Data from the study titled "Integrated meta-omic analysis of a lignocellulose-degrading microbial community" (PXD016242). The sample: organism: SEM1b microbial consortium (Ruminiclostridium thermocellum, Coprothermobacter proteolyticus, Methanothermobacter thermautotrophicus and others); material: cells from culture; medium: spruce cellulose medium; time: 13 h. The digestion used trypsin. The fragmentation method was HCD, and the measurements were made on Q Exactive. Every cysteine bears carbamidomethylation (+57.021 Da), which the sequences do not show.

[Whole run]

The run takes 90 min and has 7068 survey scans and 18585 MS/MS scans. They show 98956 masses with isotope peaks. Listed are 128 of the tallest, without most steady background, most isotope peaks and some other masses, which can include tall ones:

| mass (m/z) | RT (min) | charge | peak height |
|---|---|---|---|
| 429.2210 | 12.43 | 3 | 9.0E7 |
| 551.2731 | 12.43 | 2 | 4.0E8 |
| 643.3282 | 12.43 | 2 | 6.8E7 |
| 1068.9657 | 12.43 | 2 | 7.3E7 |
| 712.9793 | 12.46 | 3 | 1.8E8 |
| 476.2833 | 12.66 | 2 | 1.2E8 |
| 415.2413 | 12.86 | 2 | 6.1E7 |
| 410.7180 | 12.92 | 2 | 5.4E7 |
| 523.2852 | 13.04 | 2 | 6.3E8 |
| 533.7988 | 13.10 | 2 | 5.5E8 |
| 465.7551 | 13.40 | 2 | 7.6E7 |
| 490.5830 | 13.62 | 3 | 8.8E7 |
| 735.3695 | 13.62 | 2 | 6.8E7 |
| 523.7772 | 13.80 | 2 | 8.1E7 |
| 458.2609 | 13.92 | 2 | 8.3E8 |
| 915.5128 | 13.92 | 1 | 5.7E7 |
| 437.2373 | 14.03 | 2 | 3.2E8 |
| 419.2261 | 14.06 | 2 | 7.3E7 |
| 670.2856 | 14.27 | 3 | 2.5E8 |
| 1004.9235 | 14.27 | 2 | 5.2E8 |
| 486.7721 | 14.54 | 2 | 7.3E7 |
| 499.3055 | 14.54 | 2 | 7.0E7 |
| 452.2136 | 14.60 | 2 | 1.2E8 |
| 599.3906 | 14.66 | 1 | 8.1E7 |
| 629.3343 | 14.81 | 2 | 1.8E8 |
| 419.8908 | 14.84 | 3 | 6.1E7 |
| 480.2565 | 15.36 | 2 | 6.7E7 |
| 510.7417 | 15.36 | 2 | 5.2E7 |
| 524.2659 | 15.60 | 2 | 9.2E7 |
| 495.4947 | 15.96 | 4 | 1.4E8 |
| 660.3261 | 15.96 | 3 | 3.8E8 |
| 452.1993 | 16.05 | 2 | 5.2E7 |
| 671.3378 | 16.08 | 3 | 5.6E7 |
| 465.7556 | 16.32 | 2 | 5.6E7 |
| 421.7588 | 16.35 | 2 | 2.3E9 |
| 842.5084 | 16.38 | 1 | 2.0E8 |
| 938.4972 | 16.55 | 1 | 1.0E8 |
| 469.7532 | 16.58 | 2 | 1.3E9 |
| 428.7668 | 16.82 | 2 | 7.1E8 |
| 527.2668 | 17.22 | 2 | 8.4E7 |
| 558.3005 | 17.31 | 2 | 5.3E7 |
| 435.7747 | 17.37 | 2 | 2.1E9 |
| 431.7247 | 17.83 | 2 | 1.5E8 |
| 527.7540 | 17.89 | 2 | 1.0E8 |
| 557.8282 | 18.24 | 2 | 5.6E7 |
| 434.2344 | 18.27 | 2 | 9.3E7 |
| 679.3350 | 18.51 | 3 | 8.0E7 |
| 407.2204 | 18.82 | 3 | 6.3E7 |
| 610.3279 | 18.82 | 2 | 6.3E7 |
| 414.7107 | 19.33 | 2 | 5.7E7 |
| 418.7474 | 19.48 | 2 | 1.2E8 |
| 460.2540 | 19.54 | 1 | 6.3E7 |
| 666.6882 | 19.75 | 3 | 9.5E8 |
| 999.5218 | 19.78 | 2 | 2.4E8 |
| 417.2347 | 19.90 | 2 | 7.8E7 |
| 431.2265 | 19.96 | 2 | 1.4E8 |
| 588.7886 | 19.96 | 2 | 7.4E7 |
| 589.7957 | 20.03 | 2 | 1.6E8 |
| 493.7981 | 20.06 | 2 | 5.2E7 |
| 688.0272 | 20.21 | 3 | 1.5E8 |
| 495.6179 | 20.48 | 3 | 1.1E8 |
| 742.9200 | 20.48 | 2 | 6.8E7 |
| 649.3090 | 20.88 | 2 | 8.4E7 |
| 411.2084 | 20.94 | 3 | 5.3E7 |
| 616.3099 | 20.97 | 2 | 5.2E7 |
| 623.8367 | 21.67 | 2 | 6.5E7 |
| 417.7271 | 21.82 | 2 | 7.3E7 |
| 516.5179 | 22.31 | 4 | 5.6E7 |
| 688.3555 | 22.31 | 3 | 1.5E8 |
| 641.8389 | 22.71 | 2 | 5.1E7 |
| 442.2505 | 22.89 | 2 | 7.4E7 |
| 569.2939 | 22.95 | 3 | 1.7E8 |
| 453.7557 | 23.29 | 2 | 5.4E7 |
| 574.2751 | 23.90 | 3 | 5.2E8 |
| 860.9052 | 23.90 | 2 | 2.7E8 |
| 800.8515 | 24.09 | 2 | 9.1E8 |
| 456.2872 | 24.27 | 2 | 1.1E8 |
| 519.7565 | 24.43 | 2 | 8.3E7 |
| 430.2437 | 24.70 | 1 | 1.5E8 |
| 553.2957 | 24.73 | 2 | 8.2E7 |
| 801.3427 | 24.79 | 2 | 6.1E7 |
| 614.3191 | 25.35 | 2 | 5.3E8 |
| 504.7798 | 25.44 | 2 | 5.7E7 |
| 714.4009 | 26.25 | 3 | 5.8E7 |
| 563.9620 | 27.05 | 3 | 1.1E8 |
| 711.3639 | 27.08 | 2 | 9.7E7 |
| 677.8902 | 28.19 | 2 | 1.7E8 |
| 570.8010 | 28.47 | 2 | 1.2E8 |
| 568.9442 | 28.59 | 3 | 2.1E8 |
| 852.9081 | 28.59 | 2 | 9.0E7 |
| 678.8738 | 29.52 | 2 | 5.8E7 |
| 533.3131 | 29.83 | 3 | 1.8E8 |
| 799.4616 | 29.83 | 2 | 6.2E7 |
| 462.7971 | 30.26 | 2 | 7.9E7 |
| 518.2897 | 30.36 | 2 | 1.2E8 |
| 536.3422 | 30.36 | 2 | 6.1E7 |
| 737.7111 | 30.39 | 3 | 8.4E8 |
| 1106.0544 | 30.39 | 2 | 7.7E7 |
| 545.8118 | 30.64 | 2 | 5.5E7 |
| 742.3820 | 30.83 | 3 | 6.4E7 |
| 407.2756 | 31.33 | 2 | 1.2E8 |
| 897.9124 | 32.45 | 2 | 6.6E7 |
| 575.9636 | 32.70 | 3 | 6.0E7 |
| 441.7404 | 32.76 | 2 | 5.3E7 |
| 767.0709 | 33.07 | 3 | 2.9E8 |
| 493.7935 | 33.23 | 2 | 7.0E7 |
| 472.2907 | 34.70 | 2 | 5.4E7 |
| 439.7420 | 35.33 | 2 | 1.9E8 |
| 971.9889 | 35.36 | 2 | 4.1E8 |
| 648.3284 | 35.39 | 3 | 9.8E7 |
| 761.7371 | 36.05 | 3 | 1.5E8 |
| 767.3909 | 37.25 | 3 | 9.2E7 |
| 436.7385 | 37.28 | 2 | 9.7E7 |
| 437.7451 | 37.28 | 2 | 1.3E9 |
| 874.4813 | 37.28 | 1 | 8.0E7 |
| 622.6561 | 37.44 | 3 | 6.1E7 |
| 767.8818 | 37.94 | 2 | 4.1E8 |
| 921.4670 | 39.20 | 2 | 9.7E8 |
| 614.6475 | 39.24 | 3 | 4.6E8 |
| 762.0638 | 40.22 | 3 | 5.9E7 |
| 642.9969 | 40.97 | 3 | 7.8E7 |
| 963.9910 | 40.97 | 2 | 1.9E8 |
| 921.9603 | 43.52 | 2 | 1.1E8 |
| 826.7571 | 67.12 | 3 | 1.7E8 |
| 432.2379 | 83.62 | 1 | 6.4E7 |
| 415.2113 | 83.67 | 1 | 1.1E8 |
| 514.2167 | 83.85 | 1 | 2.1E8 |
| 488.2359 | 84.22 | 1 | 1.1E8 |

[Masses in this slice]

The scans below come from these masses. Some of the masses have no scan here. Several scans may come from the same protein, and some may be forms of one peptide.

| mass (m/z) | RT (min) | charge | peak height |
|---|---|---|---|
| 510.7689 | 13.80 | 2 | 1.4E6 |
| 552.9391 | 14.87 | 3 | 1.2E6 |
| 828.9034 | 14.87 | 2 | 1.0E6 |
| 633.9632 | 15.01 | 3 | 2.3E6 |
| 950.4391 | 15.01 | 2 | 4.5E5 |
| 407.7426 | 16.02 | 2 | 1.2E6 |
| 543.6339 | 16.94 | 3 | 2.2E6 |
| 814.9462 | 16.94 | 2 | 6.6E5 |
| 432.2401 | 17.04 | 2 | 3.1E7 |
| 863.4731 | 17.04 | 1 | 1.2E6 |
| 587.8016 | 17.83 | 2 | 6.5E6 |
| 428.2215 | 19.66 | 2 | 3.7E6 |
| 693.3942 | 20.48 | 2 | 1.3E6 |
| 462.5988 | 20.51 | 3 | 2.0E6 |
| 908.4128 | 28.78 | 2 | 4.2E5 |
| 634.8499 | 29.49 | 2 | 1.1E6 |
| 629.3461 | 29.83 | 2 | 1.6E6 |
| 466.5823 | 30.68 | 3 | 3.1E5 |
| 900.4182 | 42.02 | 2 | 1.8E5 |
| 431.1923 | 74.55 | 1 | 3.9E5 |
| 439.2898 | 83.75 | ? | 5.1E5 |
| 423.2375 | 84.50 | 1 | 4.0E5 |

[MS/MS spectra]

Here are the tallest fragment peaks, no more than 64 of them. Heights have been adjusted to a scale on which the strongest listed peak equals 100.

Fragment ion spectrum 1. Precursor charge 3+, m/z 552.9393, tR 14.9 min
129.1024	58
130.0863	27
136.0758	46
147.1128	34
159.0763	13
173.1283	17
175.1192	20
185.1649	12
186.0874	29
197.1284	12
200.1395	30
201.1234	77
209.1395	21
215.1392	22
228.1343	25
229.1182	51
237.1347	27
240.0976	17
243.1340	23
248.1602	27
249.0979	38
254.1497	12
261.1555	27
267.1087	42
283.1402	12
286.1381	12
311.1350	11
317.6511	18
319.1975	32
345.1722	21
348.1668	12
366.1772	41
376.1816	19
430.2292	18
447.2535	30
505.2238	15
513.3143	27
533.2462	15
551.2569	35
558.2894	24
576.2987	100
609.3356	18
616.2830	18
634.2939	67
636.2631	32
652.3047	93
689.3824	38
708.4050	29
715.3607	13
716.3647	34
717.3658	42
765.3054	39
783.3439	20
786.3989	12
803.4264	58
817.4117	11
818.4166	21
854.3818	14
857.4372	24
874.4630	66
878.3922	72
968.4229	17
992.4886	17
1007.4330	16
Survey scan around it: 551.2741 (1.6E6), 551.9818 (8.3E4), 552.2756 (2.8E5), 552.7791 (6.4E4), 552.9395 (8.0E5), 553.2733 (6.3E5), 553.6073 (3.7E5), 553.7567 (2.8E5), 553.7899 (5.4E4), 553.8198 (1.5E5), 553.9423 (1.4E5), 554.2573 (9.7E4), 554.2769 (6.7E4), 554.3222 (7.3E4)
Peak annotations: 129.1024 is y(1)-H2O, 130.0863 is y(1)-NH3, 147.1128 is y(1), 186.0874 is internal GQ, 209.1395 is internal HV-CO, 215.1392 is internal IE-CO, 237.1347 is internal HV, 243.1340 is internal IE, 248.1602 is y(2), 249.0979 is b(2)-H2O, 267.1087 is b(2), 317.6511 is b(6)-H2O(2+), 319.1975 is y(3), 348.1668 is b(3)-H2O, 366.1772 is b(3), 430.2292 is y(4)-NH3, 447.2535 is y(4), 533.2462 is b(5)-H2O, 551.2569 is b(5), 558.2894 is y(5)-H2O, 576.2987 is y(5), 634.2939 is b(6)-H2O, 652.3047 is b(6), 689.3824 is y(6), 783.3439 is b(7), 786.3989 is y(7)-NH3, 803.4264 is y(7), 854.3818 is b(8), 857.4372 is y(8)-NH3, 874.4630 is y(8), 968.4229 is b(9)
Suggested sequence: EHVGQTMANIEQATK [0.99]
From: Large ribosomal subunit protein uL6 (rpl6, O26127, Methanothermobacter thermautotrophicus)
Probable co-eluting peptide: VQIEMEDGGK, charge 2, m/z 553.26; its peaks: 228.1343 is b(2), 261.1555 is y(3), 376.1816 is y(4), 505.2238 is y(5), 636.2631 is y(6), 765.3054 is y(7), 878.3922 is y(8)

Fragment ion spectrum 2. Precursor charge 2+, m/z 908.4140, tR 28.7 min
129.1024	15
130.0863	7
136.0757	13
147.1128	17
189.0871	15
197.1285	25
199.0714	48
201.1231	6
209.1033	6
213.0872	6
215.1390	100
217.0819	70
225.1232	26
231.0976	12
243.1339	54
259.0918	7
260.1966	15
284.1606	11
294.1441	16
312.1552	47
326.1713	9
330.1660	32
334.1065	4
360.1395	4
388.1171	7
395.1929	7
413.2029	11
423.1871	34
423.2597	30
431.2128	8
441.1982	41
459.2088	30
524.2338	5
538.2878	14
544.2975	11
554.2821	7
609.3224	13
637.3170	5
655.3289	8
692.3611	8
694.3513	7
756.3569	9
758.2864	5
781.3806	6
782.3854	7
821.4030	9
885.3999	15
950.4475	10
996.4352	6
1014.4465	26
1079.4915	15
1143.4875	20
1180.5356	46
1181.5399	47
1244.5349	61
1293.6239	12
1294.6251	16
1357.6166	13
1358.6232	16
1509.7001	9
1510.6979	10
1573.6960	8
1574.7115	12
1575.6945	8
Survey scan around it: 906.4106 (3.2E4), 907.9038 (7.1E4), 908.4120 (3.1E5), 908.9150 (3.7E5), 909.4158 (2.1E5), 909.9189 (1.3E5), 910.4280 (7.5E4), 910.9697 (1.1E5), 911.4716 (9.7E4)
Peak annotations: 129.1024 is y(1)-H2O, 130.0863 is y(1)-NH3, 136.0757 is immonium Y, 147.1128 is y(1), 189.0871 is internal SE-CO, 199.0714 is internal SE-H2O, 201.1231 is internal LS, 213.0872 is internal TE-H2O, 215.1390 is a(2), 217.0819 is internal SE, 225.1232 is b(2)-H2O, 231.0976 is internal TE, 243.1339 is b(2), 259.0918 is internal EE, 260.1966 is y(2), 312.1552 is b(3)-H2O, 330.1660 is b(3), 334.1065 is internal M[Oxidation]AD, 360.1395 is internal TEE, 423.2597 is y(3), 431.2128 is a(4), 441.1982 is b(4)-H2O, 459.2088 is b(4), 538.2878 is y(4), 554.2821 is b(5)-H2O, 609.3224 is y(5), 655.3289 is b(6)-H2O, 692.3611 is y(6)-CH4SO, 756.3569 is y(6), 821.4030 is y(7)-CH4SO, 885.3999 is y(7), 950.4475 is y(8)-CH4SO, 996.4352 is y(8)-H2O, 1014.4465 is y(8), 1079.4915 is y(9)-CH4SO, 1143.4875 is y(9), 1180.5356 is y(10)-CH4SO, 1181.5399 is y(10)-CH4SO M+1, 1244.5349 is y(10), 1293.6239 is y(11)-CH4SO, 1294.6251 is y(11)-CH4SO M+1, 1357.6166 is y(11), 1358.6232 is y(11) M+1, 1509.7001 is y(13)-CH4SO, 1510.6979 is y(13)-CH4SO M+1, 1573.6960 is y(13), 1574.7115 is y(13) M+1
Suggested sequence: ELSEITEEEM[Oxidation]ADYLK [0.99]
From: Transcriptional regulator (DNK57_02365, A0A842YJK5, Methanothermobacter thermautotrophicus)

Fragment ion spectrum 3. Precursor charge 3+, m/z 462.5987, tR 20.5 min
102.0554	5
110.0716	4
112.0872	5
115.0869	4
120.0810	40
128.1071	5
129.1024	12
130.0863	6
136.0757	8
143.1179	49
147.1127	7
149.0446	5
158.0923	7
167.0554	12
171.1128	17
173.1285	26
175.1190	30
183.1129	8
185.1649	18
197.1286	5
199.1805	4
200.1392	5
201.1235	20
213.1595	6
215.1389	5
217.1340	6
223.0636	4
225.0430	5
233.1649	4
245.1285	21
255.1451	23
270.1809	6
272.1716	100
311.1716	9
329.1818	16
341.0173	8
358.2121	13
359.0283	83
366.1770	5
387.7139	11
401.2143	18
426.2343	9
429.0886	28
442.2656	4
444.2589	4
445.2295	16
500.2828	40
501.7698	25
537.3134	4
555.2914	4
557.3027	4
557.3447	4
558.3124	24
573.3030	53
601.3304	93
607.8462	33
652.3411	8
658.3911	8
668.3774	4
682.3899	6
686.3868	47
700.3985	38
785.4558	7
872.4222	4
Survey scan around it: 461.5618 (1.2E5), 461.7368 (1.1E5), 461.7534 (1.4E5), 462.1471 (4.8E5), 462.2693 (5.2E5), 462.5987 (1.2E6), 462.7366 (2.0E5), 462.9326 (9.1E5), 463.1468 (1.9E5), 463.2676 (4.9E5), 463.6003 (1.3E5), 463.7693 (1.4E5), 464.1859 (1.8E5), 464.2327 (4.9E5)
Peak annotations: 102.0554 is immonium E, 112.0872 is immonium R-NH3, 120.0810 is immonium F, 158.0923 is y(1)-NH3, 173.1285 is internal VT-CO, 175.1190 is y(1), 183.1129 is b(2)-NH3, 185.1649 is internal IV-CO, 200.1392 is b(2), 201.1235 is internal VT, 213.1595 is internal IV, 217.1340 is internal PF-CO, 245.1285 is internal PF, 255.1451 is y(2)-NH3, 272.1716 is y(2), 311.1716 is b(3)-H2O, 329.1818 is b(3), 358.2121 is internal PFI, 401.2143 is y(3), 426.2343 is b(4), 500.2828 is y(4), 555.2914 is b(5)-H2O, 573.3030 is b(5), 601.3304 is y(5), 658.3911 is a(6), 668.3774 is b(6)-H2O, 682.3899 is y(6)-H2O, 686.3868 is b(6), 700.3985 is y(6), 785.4558 is b(7)
Suggested sequence: KAEPFIVTVEPR [0.99]
From: Transcriptional regulator (DNK57_02365, A0A842YJK5, Methanothermobacter thermautotrophicus)

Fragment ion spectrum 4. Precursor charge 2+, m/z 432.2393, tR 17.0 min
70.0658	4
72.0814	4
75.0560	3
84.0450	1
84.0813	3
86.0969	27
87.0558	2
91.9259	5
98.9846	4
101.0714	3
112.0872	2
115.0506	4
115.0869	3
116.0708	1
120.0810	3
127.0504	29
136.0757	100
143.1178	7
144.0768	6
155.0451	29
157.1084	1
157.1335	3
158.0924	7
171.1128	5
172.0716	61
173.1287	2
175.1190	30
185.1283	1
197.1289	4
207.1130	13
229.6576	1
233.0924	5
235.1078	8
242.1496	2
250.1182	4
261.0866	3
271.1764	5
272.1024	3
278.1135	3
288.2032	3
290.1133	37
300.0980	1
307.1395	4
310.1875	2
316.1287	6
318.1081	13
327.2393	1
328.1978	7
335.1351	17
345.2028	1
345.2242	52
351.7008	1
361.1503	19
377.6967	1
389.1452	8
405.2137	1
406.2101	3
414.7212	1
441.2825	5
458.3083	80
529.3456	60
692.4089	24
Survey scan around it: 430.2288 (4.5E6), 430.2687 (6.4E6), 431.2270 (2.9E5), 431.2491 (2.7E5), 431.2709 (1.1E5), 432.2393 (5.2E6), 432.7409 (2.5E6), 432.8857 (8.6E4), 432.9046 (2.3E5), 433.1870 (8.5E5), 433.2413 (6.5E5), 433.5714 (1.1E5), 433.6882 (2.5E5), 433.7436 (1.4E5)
Peak annotations: 86.0969 is immonium L/I, 87.0558 is immonium N, 112.0872 is immonium R-NH3, 136.0757 is immonium Y, 143.1178 is internal LG-CO, 144.0768 is a(2), 155.0451 is b(2)-NH3, 157.1084 is y(1)-H2O, 157.1335 is internal AL-CO, 158.0924 is y(1)-NH3, 171.1128 is internal LG, 172.0716 is b(2), 175.1190 is y(1), 185.1283 is internal AL, 207.1130 is internal YA-CO, 229.6576 is y(4)(2+), 235.1078 is internal YA, 242.1496 is internal ALG, 250.1182 is internal NY-CO, 271.1764 is y(2)-NH3, 278.1135 is internal NY, 288.2032 is y(2), 307.1395 is a(3), 318.1081 is b(3)-NH3, 328.1978 is y(3)-NH3, 335.1351 is b(3), 345.2242 is y(3), 389.1452 is b(4)-NH3, 405.2137 is internal YALG, 441.2825 is y(4)-NH3, 458.3083 is y(4), 529.3456 is y(5), 692.4089 is y(6)
Suggested sequence: GNYALGIR [0.99]
From: Large ribosomal subunit protein uL5 (rplE, A0A1H2VM57, Tepidimicrobium xylanilyticum)

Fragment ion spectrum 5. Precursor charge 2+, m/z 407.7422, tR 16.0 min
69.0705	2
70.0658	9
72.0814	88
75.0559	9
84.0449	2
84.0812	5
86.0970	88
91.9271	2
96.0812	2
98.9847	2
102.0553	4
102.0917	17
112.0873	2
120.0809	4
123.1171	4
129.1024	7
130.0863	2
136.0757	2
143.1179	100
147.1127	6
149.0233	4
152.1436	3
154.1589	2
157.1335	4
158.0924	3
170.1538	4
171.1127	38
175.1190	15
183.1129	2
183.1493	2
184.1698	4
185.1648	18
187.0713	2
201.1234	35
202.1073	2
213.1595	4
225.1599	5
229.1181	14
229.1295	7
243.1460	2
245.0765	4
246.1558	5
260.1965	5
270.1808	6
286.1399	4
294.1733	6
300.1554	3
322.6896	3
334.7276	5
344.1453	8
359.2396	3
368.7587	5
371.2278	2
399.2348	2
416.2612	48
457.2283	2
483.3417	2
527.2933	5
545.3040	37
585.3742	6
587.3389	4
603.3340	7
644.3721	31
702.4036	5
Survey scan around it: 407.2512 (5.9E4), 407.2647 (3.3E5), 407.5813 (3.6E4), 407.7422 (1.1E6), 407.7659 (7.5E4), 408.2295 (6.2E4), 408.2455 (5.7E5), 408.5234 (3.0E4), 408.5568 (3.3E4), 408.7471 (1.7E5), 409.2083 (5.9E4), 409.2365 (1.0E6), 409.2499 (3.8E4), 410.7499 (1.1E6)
Peak annotations: 72.0814 is immonium V, 84.0449 is immonium E-H2O, 86.0970 is immonium L/I, 102.0553 is immonium E, 112.0873 is immonium R-NH3, 143.1179 is a(2), 158.0924 is y(1)-NH3, 171.1127 is b(2), 175.1190 is y(1), 185.1648 is internal IV-CO, 187.0713 is internal EG, 201.1234 is internal VE-CO, 213.1595 is internal IV, 229.1181 is internal VE, 229.1295 is y(2)-NH3, 246.1558 is y(2), 270.1808 is b(3), 286.1399 is internal VEG, 300.1554 is internal EGI, 322.6896 is y(6)(2+), 359.2396 is y(3), 416.2612 is y(4), 527.2933 is y(5)-H2O, 545.3040 is y(5), 644.3721 is y(6)
Suggested sequence: GIVEGIAR [0.95]
From: Uncharacterized protein (COPRO5265_0202, B5Y725, Coprothermobacter proteolyticus)

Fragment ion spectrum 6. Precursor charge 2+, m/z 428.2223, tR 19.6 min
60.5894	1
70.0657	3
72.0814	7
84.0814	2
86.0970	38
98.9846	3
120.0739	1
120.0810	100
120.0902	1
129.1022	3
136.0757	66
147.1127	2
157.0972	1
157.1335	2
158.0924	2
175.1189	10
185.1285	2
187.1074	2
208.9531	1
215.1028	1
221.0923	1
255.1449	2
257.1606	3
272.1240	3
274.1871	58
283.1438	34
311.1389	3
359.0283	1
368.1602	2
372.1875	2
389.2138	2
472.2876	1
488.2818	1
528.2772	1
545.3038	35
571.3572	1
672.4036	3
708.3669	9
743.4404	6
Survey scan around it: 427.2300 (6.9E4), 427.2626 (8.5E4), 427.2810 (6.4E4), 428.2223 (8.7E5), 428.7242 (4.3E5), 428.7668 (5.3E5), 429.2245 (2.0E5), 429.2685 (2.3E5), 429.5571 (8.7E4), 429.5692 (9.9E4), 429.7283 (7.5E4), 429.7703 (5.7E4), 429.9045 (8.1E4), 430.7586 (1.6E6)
Peak annotations: 72.0814 is immonium V, 120.0810 is immonium F, 129.1022 is internal GV-CO, 136.0757 is immonium Y, 157.0972 is internal GV, 158.0924 is y(1)-NH3, 175.1189 is y(1), 187.1074 is internal VD-CO, 215.1028 is internal VD, 221.0923 is internal YG, 257.1606 is y(2)-NH3, 272.1240 is internal GVD, 274.1871 is y(2), 283.1438 is a(2), 311.1389 is b(2), 368.1602 is b(3), 372.1875 is y(3)-NH3, 389.2138 is y(3), 488.2818 is y(4), 528.2772 is y(5)-NH3, 545.3038 is y(5), 708.3669 is y(6)
Suggested sequence: FYGVDVR [0.99]
From: Glycerol-3-phosphate acyltransferase (plsY, A3DE76, Acetivibrio thermocellus)

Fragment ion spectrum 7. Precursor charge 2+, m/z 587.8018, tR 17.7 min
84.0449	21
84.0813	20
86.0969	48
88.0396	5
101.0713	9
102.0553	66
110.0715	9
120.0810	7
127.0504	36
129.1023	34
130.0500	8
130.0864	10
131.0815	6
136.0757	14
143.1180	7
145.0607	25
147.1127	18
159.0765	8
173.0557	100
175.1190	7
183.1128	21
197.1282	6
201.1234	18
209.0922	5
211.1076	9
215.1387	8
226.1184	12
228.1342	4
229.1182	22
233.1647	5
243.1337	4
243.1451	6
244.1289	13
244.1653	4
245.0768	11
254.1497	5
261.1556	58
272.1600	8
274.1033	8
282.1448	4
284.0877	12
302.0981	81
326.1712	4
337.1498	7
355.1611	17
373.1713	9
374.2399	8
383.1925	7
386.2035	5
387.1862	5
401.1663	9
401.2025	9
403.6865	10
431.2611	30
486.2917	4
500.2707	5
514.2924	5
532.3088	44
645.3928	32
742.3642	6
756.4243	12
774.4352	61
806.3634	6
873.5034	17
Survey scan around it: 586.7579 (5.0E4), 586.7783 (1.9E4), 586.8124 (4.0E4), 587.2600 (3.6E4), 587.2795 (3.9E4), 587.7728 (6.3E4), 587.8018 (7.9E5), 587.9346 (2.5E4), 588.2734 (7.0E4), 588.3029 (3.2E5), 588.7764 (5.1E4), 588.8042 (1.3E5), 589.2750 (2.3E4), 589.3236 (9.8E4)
Peak annotations: 84.0449 is immonium E-H2O, 84.0813 is immonium K-NH3, 86.0969 is immonium L/I, 88.0396 is immonium D, 102.0553 is immonium E, 129.1023 is y(1)-H2O, 130.0864 is y(1)-NH3, 131.0815 is internal TG-CO, 145.0607 is a(2), 147.1127 is y(1), 159.0765 is internal TG, 173.0557 is b(2), 197.1282 is internal IT-H2O, 201.1234 is internal EV-CO, 211.1076 is internal EV-H2O, 215.1387 is internal IT, 228.1342 is internal IN, 229.1182 is internal EV, 243.1337 is internal EI, 243.1451 is y(2)-H2O, 244.1289 is y(2)-NH3, 245.0768 is internal DE, 254.1497 is internal ITG-H2O, 261.1556 is y(2), 272.1600 is internal ITG, 274.1033 is a(3), 284.0877 is b(3)-H2O, 302.0981 is b(3), 373.1713 is a(4), 374.2399 is y(3), 386.2035 is internal TGIN, 401.1663 is b(4), 401.2025 is internal EITG, 431.2611 is y(4), 532.3088 is y(5), 645.3928 is y(6), 756.4243 is y(7)-H2O, 774.4352 is y(7), 873.5034 is y(8)
Suggested sequence: GDEVEITGINK [0.99]
From: Large ribosomal subunit protein uL6 (rpl6, O26127, Methanothermobacter thermautotrophicus)

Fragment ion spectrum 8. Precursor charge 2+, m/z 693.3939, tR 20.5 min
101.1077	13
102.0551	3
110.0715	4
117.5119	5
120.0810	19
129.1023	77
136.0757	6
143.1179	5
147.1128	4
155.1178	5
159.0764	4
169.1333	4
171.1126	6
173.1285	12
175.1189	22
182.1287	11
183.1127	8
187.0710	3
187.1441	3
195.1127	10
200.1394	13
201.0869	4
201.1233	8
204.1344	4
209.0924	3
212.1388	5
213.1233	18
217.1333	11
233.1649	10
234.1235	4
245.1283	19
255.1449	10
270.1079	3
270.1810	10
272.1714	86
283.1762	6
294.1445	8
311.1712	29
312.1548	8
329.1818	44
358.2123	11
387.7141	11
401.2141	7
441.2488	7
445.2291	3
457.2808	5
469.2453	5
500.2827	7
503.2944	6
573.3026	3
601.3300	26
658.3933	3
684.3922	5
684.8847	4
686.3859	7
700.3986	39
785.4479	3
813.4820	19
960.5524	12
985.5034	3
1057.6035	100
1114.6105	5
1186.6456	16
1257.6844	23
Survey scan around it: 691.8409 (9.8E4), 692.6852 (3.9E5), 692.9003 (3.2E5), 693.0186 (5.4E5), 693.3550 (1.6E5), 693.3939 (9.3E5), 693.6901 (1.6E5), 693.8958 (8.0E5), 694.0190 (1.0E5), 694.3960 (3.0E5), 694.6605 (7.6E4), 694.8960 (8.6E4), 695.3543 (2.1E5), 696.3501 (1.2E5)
The same neutral mass as scan 3, in a different charge state and at about the same time. Recurring here: scan 3's b(6), b(7), y(1), y(2), y(3), y(4), y(5) and y(6).
Peak annotations: 101.1077 is a(1), 102.0551 is immonium E, 120.0810 is immonium F, 173.1285 is internal VT-CO, 175.1189 is y(1), 182.1287 is b(2)-H2O, 183.1127 is b(2)-NH3, 200.1394 is b(2), 201.0869 is internal AE, 201.1233 is internal VT, 217.1333 is internal PF-CO, 245.1283 is internal PF, 255.1449 is y(2)-NH3, 272.1714 is y(2), 311.1712 is b(3)-H2O, 312.1548 is b(3)-NH3, 329.1818 is b(3), 358.2123 is internal PFI, 401.2141 is y(3), 457.2808 is internal PFIV, 500.2827 is y(4), 573.3026 is b(5), 601.3300 is y(5), 658.3933 is a(6), 684.3922 is precursor-H2O(2+), 684.8847 is precursor-NH3(2+), 686.3859 is b(6), 700.3986 is y(6), 785.4479 is b(7), 813.4820 is y(7), 960.5524 is y(8), 1057.6035 is y(9), 1114.6105 is b(10), 1186.6456 is y(10), 1257.6844 is y(11)
Suggested sequence: KAEPFIVTVEPR [0.99]
From: Transcriptional regulator (DNK57_02365, A0A842YJK5, Methanothermobacter thermautotrophicus)

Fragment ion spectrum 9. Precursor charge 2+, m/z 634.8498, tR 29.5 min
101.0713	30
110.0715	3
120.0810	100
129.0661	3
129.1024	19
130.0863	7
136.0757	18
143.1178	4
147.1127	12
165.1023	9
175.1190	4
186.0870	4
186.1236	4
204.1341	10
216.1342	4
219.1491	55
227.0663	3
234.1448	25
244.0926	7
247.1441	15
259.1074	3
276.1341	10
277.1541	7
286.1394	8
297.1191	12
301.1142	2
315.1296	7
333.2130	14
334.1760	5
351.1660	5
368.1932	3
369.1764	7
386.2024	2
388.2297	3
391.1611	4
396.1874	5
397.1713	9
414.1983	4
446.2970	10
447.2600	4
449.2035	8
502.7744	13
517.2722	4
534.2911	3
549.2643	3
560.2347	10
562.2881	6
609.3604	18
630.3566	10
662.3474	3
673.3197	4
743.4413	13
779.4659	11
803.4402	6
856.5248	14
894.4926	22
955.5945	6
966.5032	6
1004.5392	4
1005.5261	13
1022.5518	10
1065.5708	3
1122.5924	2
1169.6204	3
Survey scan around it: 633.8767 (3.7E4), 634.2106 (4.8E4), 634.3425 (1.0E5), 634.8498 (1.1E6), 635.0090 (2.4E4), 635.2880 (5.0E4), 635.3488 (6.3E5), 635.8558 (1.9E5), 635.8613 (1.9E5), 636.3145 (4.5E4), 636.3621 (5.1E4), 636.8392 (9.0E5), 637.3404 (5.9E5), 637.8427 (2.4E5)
Peak annotations: 101.0713 is immonium Q, 120.0810 is immonium F, 129.1024 is y(1)-H2O, 130.0863 is y(1)-NH3, 136.0757 is immonium Y, 147.1127 is y(1), 216.1342 is y(2)-H2O, 219.1491 is a(2), 234.1448 is y(2), 244.0926 is internal QD, 247.1441 is b(2), 276.1341 is internal FQ, 277.1541 is internal IY, 286.1394 is internal DGI, 301.1142 is internal QDG, 333.2130 is y(3), 334.1760 is internal GIY, 391.1611 is internal FQD, 414.1983 is internal QDGI, 446.2970 is y(4), 447.2600 is internal GIYL, 449.2035 is internal DGIY, 502.7744 is y(9)-H2O(2+), 609.3604 is y(5), 779.4659 is y(7), 894.4926 is y(8), 1004.5392 is y(9)-H2O, 1005.5261 is y(9)-NH3, 1022.5518 is y(9), 1122.5924 is b(10), 1169.6204 is y(10)
Suggested sequence: VFQDGIYLVSK [0.99]
From: Large ribosomal subunit protein uL6 (rpl6, O26127, Methanothermobacter thermautotrophicus)

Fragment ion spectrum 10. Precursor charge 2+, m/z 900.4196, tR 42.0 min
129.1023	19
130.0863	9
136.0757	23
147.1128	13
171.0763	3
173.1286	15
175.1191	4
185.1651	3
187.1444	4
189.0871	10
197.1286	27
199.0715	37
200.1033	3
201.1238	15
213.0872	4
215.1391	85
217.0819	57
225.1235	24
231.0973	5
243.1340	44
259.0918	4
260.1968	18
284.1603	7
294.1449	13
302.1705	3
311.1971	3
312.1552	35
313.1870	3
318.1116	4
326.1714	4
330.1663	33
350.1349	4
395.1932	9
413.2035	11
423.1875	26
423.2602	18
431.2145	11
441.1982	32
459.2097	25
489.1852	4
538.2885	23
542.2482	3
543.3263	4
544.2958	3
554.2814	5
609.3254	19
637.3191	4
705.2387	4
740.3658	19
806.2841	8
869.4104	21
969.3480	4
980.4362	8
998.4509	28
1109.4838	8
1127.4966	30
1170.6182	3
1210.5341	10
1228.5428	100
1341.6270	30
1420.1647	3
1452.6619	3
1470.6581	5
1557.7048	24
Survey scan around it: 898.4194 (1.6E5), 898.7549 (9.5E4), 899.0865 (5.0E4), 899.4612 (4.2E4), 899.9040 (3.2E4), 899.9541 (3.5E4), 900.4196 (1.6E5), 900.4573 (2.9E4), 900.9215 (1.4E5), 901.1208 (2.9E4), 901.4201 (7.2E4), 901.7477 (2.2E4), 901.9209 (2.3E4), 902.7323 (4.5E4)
Against scan 2, the neutral mass is about 15.99 Da lighter. Recurring here: that scan's b(2), b(3), b(4), y(1), y(2), y(3), y(4) and y(5). Shifted by that mass: scan 2's y(6) to 740.3658, y(7) to 869.4104, y(8) to 998.4509, y(9) to 1127.4966, y(10) to 1228.5428.
Peak annotations: 129.1023 is y(1)-H2O, 130.0863 is y(1)-NH3, 136.0757 is immonium Y, 147.1128 is y(1), 173.1286 is internal LS-CO, 189.0871 is internal SE-CO, 199.0715 is internal SE-H2O, 201.1238 is internal LS, 213.0872 is internal TE-H2O, 215.1391 is a(2), 217.0819 is internal SE, 225.1235 is b(2)-H2O, 231.0973 is internal TE, 243.1340 is b(2), 259.0918 is internal EE, 260.1968 is y(2), 302.1705 is a(3), 312.1552 is b(3)-H2O, 318.1116 is internal MAD, 330.1663 is b(3), 350.1349 is internal ADY, 423.2602 is y(3), 431.2145 is a(4), 441.1982 is b(4)-H2O, 459.2097 is b(4), 489.1852 is internal TEEE, 538.2885 is y(4), 554.2814 is b(5)-H2O, 609.3254 is y(5), 740.3658 is y(6), 869.4104 is y(7), 980.4362 is y(8)-H2O, 998.4509 is y(8), 1109.4838 is y(9)-H2O, 1127.4966 is y(9), 1210.5341 is y(10)-H2O, 1228.5428 is y(10), 1341.6270 is y(11), 1452.6619 is y(12)-H2O, 1470.6581 is y(12), 1557.7048 is y(13)
Suggested sequence: ELSEITEEEMADYLK [0.99]
From: Transcriptional regulator (DNK57_02365, A0A842YJK5, Methanothermobacter thermautotrophicus)

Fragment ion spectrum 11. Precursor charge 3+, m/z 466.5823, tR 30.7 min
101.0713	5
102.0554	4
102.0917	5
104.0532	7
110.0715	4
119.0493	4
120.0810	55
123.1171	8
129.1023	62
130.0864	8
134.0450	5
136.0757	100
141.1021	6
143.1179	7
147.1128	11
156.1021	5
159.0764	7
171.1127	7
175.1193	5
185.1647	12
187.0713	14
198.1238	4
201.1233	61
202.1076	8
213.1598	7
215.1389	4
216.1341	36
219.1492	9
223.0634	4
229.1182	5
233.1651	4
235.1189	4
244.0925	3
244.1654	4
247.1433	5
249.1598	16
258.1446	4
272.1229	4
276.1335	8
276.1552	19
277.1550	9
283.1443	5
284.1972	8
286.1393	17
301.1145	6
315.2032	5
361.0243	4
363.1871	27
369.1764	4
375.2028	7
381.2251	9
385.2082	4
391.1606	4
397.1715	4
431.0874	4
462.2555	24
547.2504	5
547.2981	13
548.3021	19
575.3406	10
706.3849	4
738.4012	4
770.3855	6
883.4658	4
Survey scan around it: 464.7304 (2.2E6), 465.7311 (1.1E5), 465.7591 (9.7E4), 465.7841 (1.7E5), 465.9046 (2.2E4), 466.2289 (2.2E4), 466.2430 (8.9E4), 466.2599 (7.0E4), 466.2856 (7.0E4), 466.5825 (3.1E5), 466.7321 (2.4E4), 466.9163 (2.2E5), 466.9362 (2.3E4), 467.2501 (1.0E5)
Against scan 9, the neutral mass is about 129.04 Da heavier. The peaks in common include scan 9's b(2). Moved by the same mass: that scan's y(1) to 276.1552 (y(2) here), y(2) to 363.1871 (y(3) here), y(3) to 462.2555 (y(4) here), y(4) to 575.3406 (y(5) here), y(5) to 738.4012 (y(6) here).
Peak annotations: 101.0713 is immonium Q, 102.0554 is immonium E, 120.0810 is immonium F, 136.0757 is immonium Y, 219.1492 is a(2), 247.1433 is b(2), 258.1446 is y(2)-H2O, 276.1552 is y(2), 286.1393 is internal DGI, 301.1145 is internal QDG, 315.2032 is internal VSK, 363.1871 is y(3), 375.2028 is b(3), 391.1606 is internal FQD, 462.2555 is y(4), 547.2504 is b(5), 575.3406 is y(5), 738.4012 is y(6)
Suggested sequence: VFQDGIYLVSKE [0.99]
From: Large ribosomal subunit protein uL6 (rpl6, O26127, Methanothermobacter thermautotrophicus)

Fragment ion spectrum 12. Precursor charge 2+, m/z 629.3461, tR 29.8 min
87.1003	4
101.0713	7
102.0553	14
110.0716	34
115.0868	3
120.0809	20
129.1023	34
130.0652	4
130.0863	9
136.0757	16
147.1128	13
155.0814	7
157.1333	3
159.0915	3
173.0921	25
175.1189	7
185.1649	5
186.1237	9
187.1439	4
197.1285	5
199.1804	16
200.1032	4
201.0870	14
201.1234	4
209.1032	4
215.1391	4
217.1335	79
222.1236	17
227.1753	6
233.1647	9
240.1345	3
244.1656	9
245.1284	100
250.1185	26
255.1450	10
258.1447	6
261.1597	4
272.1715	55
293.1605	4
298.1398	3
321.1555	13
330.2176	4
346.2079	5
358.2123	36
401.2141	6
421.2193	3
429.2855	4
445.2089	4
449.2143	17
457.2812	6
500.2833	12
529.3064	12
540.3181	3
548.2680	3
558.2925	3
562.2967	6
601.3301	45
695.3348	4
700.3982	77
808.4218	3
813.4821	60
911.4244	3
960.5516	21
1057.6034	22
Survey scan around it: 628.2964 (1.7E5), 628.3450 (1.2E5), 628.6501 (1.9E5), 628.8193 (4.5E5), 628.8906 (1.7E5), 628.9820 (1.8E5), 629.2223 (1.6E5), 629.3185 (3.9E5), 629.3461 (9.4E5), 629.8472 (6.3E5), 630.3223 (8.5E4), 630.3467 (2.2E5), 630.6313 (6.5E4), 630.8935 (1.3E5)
Against scan 8, the neutral mass is about 128.10 Da lighter. The peaks in common include that scan's y(2), y(3), y(4), y(5), y(6), y(7), y(8) and y(9). Shifted by that mass: that scan's b(3) to 201.0870 (b(2) here), b(5) to 445.2089 (b(4) here), b(6) to 558.2925 (b(5) here).
Peak annotations: 102.0553 is immonium E, 120.0809 is immonium F, 173.0921 is a(2), 175.1189 is y(1), 201.0870 is b(2), 201.1234 is internal VT, 217.1335 is internal PF-CO, 233.1647 is internal FI-CO, 245.1284 is internal PF, 255.1450 is y(2)-NH3, 261.1597 is internal FI, 272.1715 is y(2), 298.1398 is b(3), 358.2123 is internal PFI, 401.2141 is y(3), 445.2089 is b(4), 457.2812 is internal PFIV, 500.2833 is y(4), 529.3064 is y(9)(2+), 558.2925 is b(5), 601.3301 is y(5), 700.3982 is y(6), 813.4821 is y(7), 960.5516 is y(8), 1057.6034 is y(9)
Suggested sequence: AEPFIVTVEPR [0.99]
From: Transcriptional regulator (DNK57_02365, A0A842YJK5, Methanothermobacter thermautotrophicus)

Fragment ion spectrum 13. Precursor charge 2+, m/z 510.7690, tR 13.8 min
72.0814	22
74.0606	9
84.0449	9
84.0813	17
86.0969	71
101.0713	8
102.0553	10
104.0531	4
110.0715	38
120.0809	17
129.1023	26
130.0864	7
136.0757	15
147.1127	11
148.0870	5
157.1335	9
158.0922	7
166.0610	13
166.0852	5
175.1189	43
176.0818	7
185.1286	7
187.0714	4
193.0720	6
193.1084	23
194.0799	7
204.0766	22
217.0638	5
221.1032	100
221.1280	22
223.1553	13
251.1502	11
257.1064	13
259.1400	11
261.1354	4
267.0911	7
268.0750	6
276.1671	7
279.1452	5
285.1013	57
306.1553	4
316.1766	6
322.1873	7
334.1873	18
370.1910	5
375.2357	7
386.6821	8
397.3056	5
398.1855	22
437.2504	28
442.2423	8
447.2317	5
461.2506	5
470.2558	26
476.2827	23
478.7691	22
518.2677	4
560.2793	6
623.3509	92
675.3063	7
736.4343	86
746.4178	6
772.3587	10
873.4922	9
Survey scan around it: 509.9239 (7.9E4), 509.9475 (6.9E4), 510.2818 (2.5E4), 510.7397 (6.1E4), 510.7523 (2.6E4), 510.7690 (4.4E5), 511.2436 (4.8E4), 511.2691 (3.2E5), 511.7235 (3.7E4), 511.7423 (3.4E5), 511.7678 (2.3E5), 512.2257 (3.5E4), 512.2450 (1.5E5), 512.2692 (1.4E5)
Peak annotations: 72.0814 is immonium V, 74.0606 is immonium T, 86.0969 is immonium L/I, 104.0531 is immonium M, 110.0715 is immonium H, 120.0809 is immonium F, 158.0922 is y(1)-NH3, 175.1189 is y(1), 221.1032 is b(2)-CH4SO, 223.1553 is internal HI-CO, 251.1502 is internal HI, 257.1064 is a(2), 259.1400 is y(2)-NH3, 267.0911 is b(2)-H2O, 276.1671 is y(2), 285.1013 is b(2), 334.1873 is b(3)-CH4SO, 370.1910 is a(3), 375.2357 is y(3), 398.1855 is b(3), 437.2504 is y(7)(2+), 476.2827 is y(4), 478.7691 is precursor-CH4SO(2+), 623.3509 is y(5), 736.4343 is y(6), 873.4922 is y(7)
Suggested sequence: M[Oxidation]HIFTVTR [0.99]
From: Transcriptional regulator (DNK57_02365, A0A842YJK5, Methanothermobacter thermautotrophicus)

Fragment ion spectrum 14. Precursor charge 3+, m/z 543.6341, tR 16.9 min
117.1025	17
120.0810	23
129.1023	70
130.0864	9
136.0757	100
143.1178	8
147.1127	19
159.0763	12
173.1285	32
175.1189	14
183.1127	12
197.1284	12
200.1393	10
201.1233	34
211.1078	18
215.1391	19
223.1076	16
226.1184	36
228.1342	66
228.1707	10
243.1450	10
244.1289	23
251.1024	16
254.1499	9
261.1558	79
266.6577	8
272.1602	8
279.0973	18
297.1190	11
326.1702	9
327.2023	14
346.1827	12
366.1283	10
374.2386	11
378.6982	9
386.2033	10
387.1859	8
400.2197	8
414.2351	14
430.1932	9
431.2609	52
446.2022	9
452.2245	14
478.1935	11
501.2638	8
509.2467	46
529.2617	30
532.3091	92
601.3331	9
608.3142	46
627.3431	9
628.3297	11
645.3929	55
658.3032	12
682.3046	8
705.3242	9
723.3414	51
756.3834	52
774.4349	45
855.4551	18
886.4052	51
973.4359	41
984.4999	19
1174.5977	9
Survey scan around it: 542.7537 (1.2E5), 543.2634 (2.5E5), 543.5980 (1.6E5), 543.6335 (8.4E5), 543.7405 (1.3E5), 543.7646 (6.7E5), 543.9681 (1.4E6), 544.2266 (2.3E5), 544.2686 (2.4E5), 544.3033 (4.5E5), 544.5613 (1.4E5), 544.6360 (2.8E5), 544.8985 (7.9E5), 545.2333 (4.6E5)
Relative to scan 7, this peptide measures about 454.29 Da heavier. The peaks in common include scan 7's y(1), y(2), y(3), y(4), y(5), y(6) and y(7). Shifted by that mass: scan 7's b(2) to 627.3431 (b(6) here), b(3) to 756.3834 (b(7) here), b(4) to 855.4551 (b(8) here).
Peak annotations: 129.1023 is y(1)-H2O, 130.0864 is y(1)-NH3, 147.1127 is y(1), 159.0763 is internal TG, 197.1284 is internal IT-H2O, 200.1393 is a(2), 211.1078 is b(2)-NH3, 215.1391 is internal IT, 228.1342 is b(2), 228.1707 is internal VK, 243.1450 is y(2)-H2O, 244.1289 is y(2)-NH3, 254.1499 is internal ITG-H2O, 261.1558 is y(2), 266.6577 is y(5)(2+), 272.1602 is internal ITG, 327.2023 is b(3), 374.2386 is y(3), 378.6982 is b(7)(2+), 386.2033 is internal TGIN, 400.2197 is internal VKGD, 414.2351 is y(4)-NH3, 430.1932 is internal KGDE, 431.2609 is y(4), 532.3091 is y(5), 627.3431 is b(6), 628.3297 is b(12)(2+), 645.3929 is y(6), 756.3834 is b(7), 774.4349 is y(7), 855.4551 is b(8), 984.4999 is b(9), 1174.5977 is y(11)
Suggested sequence: VQVKGDEVEITGINK [0.99]
From: Large ribosomal subunit protein uL6 (rpl6, O26127, Methanothermobacter thermautotrophicus)

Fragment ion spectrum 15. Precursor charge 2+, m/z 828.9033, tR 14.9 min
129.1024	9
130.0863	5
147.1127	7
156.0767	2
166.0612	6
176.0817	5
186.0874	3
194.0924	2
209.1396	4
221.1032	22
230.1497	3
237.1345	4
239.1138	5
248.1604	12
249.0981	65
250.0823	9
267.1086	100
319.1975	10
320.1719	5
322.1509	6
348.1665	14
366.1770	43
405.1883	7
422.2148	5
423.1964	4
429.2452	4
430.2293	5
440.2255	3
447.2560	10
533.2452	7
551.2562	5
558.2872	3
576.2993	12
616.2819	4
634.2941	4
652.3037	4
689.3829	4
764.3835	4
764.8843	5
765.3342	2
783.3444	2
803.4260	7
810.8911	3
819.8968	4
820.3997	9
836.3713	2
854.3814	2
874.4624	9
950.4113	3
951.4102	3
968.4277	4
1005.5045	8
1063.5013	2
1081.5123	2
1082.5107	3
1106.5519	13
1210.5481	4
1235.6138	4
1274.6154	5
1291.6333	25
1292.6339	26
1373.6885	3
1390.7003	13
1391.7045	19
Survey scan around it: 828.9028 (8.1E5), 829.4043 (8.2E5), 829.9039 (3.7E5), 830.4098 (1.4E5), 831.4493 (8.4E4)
Same neutral mass as scan 1, at another charge and at about the same time. The peaks in common include that scan's y(1), y(2), y(3), y(4), y(5), y(6), y(7) and y(8).
Peak annotations: 129.1024 is y(1)-H2O, 130.0863 is y(1)-NH3, 147.1127 is y(1), 186.0874 is internal GQ, 209.1396 is internal HV-CO, 230.1497 is y(2)-H2O, 237.1345 is internal HV, 239.1138 is a(2), 248.1604 is y(2), 249.0981 is b(2)-H2O, 267.1086 is b(2), 319.1975 is y(3), 348.1665 is b(3)-H2O, 366.1770 is b(3), 405.1883 is b(4)-H2O, 422.2148 is internal HVGQ, 423.1964 is b(4), 429.2452 is y(4)-H2O, 430.2293 is y(4)-NH3, 447.2560 is y(4), 533.2452 is b(5)-H2O, 551.2562 is b(5), 558.2872 is y(5)-H2O, 576.2993 is y(5), 634.2941 is b(6)-H2O, 652.3037 is b(6), 689.3829 is y(6), 764.3835 is y(14)(2+), 764.8843 is y(14)(2+) M+1, 765.3342 is b(7)-H2O, 783.3444 is b(7), 803.4260 is y(7), 819.8968 is precursor-H2O(2+), 836.3713 is b(8)-H2O, 854.3814 is b(8), 874.4624 is y(8), 950.4113 is b(9)-H2O, 951.4102 is b(9)-H2O M+1, 968.4277 is b(9), 1005.5045 is y(9), 1063.5013 is b(10)-H2O, 1081.5123 is b(10), 1082.5107 is b(10) M+1, 1106.5519 is y(10), 1210.5481 is b(11), 1274.6154 is y(12)-NH3, 1291.6333 is y(12), 1292.6339 is y(12) M+1, 1390.7003 is y(13), 1391.7045 is y(13) M+1
Suggested sequence: EHVGQTMANIEQATK [0.99]
From: Large ribosomal subunit protein uL6 (rpl6, O26127, Methanothermobacter thermautotrophicus)

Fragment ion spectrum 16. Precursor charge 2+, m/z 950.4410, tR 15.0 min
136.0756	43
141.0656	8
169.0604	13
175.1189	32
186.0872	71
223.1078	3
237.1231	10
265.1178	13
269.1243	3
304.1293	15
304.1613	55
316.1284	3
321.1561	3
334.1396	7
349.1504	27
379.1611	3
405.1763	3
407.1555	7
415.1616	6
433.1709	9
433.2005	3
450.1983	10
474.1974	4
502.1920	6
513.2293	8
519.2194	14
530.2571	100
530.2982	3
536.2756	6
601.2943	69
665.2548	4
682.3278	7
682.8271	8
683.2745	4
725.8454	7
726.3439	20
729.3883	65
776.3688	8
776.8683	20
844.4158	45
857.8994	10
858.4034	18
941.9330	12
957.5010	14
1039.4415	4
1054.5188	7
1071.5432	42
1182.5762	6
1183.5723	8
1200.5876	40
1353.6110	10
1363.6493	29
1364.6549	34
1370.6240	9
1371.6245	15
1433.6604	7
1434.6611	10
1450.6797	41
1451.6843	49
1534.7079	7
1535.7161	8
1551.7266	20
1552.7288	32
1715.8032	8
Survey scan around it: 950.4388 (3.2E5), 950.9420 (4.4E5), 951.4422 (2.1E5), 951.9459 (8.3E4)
Peak annotations: 136.0756 is immonium Y, 169.0604 is b(2)-NH3, 175.1189 is y(1), 186.0872 is b(2), 237.1231 is internal YT-CO, 265.1178 is internal YT, 304.1613 is y(2), 321.1561 is a(3), 349.1504 is b(3), 379.1611 is internal NYT, 407.1555 is internal YEN, 433.1709 is b(4)-NH3, 433.2005 is y(3), 450.1983 is b(4), 513.2293 is y(4)-NH3, 519.2194 is b(5)-H2O, 530.2571 is y(4), 536.2756 is y(9)(2+), 601.2943 is y(5), 682.3278 is y(11)(2+), 682.8271 is y(11)(2+) M+1, 725.8454 is y(12)(2+), 729.3883 is y(6), 776.3688 is y(13)(2+), 844.4158 is y(7), 857.8994 is y(14)(2+), 858.4034 is y(14)(2+) M+1, 941.9330 is precursor-NH3(2+), 957.5010 is y(8), 1039.4415 is b(9)-NH3, 1054.5188 is y(9)-NH3, 1071.5432 is y(9), 1182.5762 is y(10)-H2O, 1183.5723 is y(10)-H2O M+1, 1200.5876 is y(10), 1363.6493 is y(11), 1364.6549 is y(11) M+1, 1370.6240 is b(12), 1433.6604 is y(12)-NH3, 1434.6611 is y(12)-NH3 M+1, 1450.6797 is y(12), 1451.6843 is y(12) M+1, 1534.7079 is y(13)-NH3, 1535.7161 is y(13)-NH3 M+1, 1551.7266 is y(13), 1552.7288 is y(13) M+1
Suggested sequence: ANYTSYENIDKAPEER [0.99]
From: Elongation factor Tu (tuf, A3DJ00, Acetivibrio thermocellus)

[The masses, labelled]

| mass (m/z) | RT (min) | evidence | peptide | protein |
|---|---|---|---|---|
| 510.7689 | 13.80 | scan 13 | M[Oxidation]HIFTVTR | Transcriptional regulator (A0A842YJK5) |
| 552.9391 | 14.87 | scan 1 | EHVGQTMANIEQATK | rpl6 |
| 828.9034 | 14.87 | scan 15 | EHVGQTMANIEQATK | rpl6 |
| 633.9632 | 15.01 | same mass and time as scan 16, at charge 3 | ANYTSYENIDKAPEER | tuf |
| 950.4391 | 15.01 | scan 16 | ANYTSYENIDKAPEER | tuf |
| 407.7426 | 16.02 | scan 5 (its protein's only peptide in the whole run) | GIVEGIAR | Uncharacterized protein (B5Y725) (rests on one peptide) |
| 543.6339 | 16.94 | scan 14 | VQVKGDEVEITGINK | rpl6 |
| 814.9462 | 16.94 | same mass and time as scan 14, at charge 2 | VQVKGDEVEITGINK | rpl6 |
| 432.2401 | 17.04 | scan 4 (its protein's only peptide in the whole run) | GNYALGIR | rplE (rests on one peptide) |
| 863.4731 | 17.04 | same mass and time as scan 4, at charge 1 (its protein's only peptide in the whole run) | GNYALGIR | rplE (rests on one peptide) |
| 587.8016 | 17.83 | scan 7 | GDEVEITGINK | rpl6 |
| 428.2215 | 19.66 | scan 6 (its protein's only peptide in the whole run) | FYGVDVR | plsY (rests on one peptide) |
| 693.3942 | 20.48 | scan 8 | KAEPFIVTVEPR | Transcriptional regulator (A0A842YJK5) |
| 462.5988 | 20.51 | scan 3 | KAEPFIVTVEPR | Transcriptional regulator (A0A842YJK5) |
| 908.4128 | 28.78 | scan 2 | ELSEITEEEM[Oxidation]ADYLK | Transcriptional regulator (A0A842YJK5) |
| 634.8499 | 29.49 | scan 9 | VFQDGIYLVSK | rpl6 |
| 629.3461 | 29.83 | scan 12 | AEPFIVTVEPR | Transcriptional regulator (A0A842YJK5) |
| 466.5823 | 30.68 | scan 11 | VFQDGIYLVSKE | rpl6 |
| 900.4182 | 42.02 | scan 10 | ELSEITEEEMADYLK | Transcriptional regulator (A0A842YJK5) |
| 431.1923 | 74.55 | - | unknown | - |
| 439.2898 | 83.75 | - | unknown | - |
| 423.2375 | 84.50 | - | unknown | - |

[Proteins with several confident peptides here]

- Scans 1, 7, 9, 11, 14 and 15: 5 peptides of Large ribosomal subunit protein uL6 (rpl6, O26127, Methanothermobacter thermautotrophicus). These scans cover residues 129-158 and 166-177 of its 177 residues.
- Scans 2, 3, 8, 10, 12 and 13: 4 peptides of Transcriptional regulator (DNK57_02365, A0A842YJK5, Methanothermobacter thermautotrophicus). These scans cover residues 17-31, 74-81 and 107-118 of its 182 residues.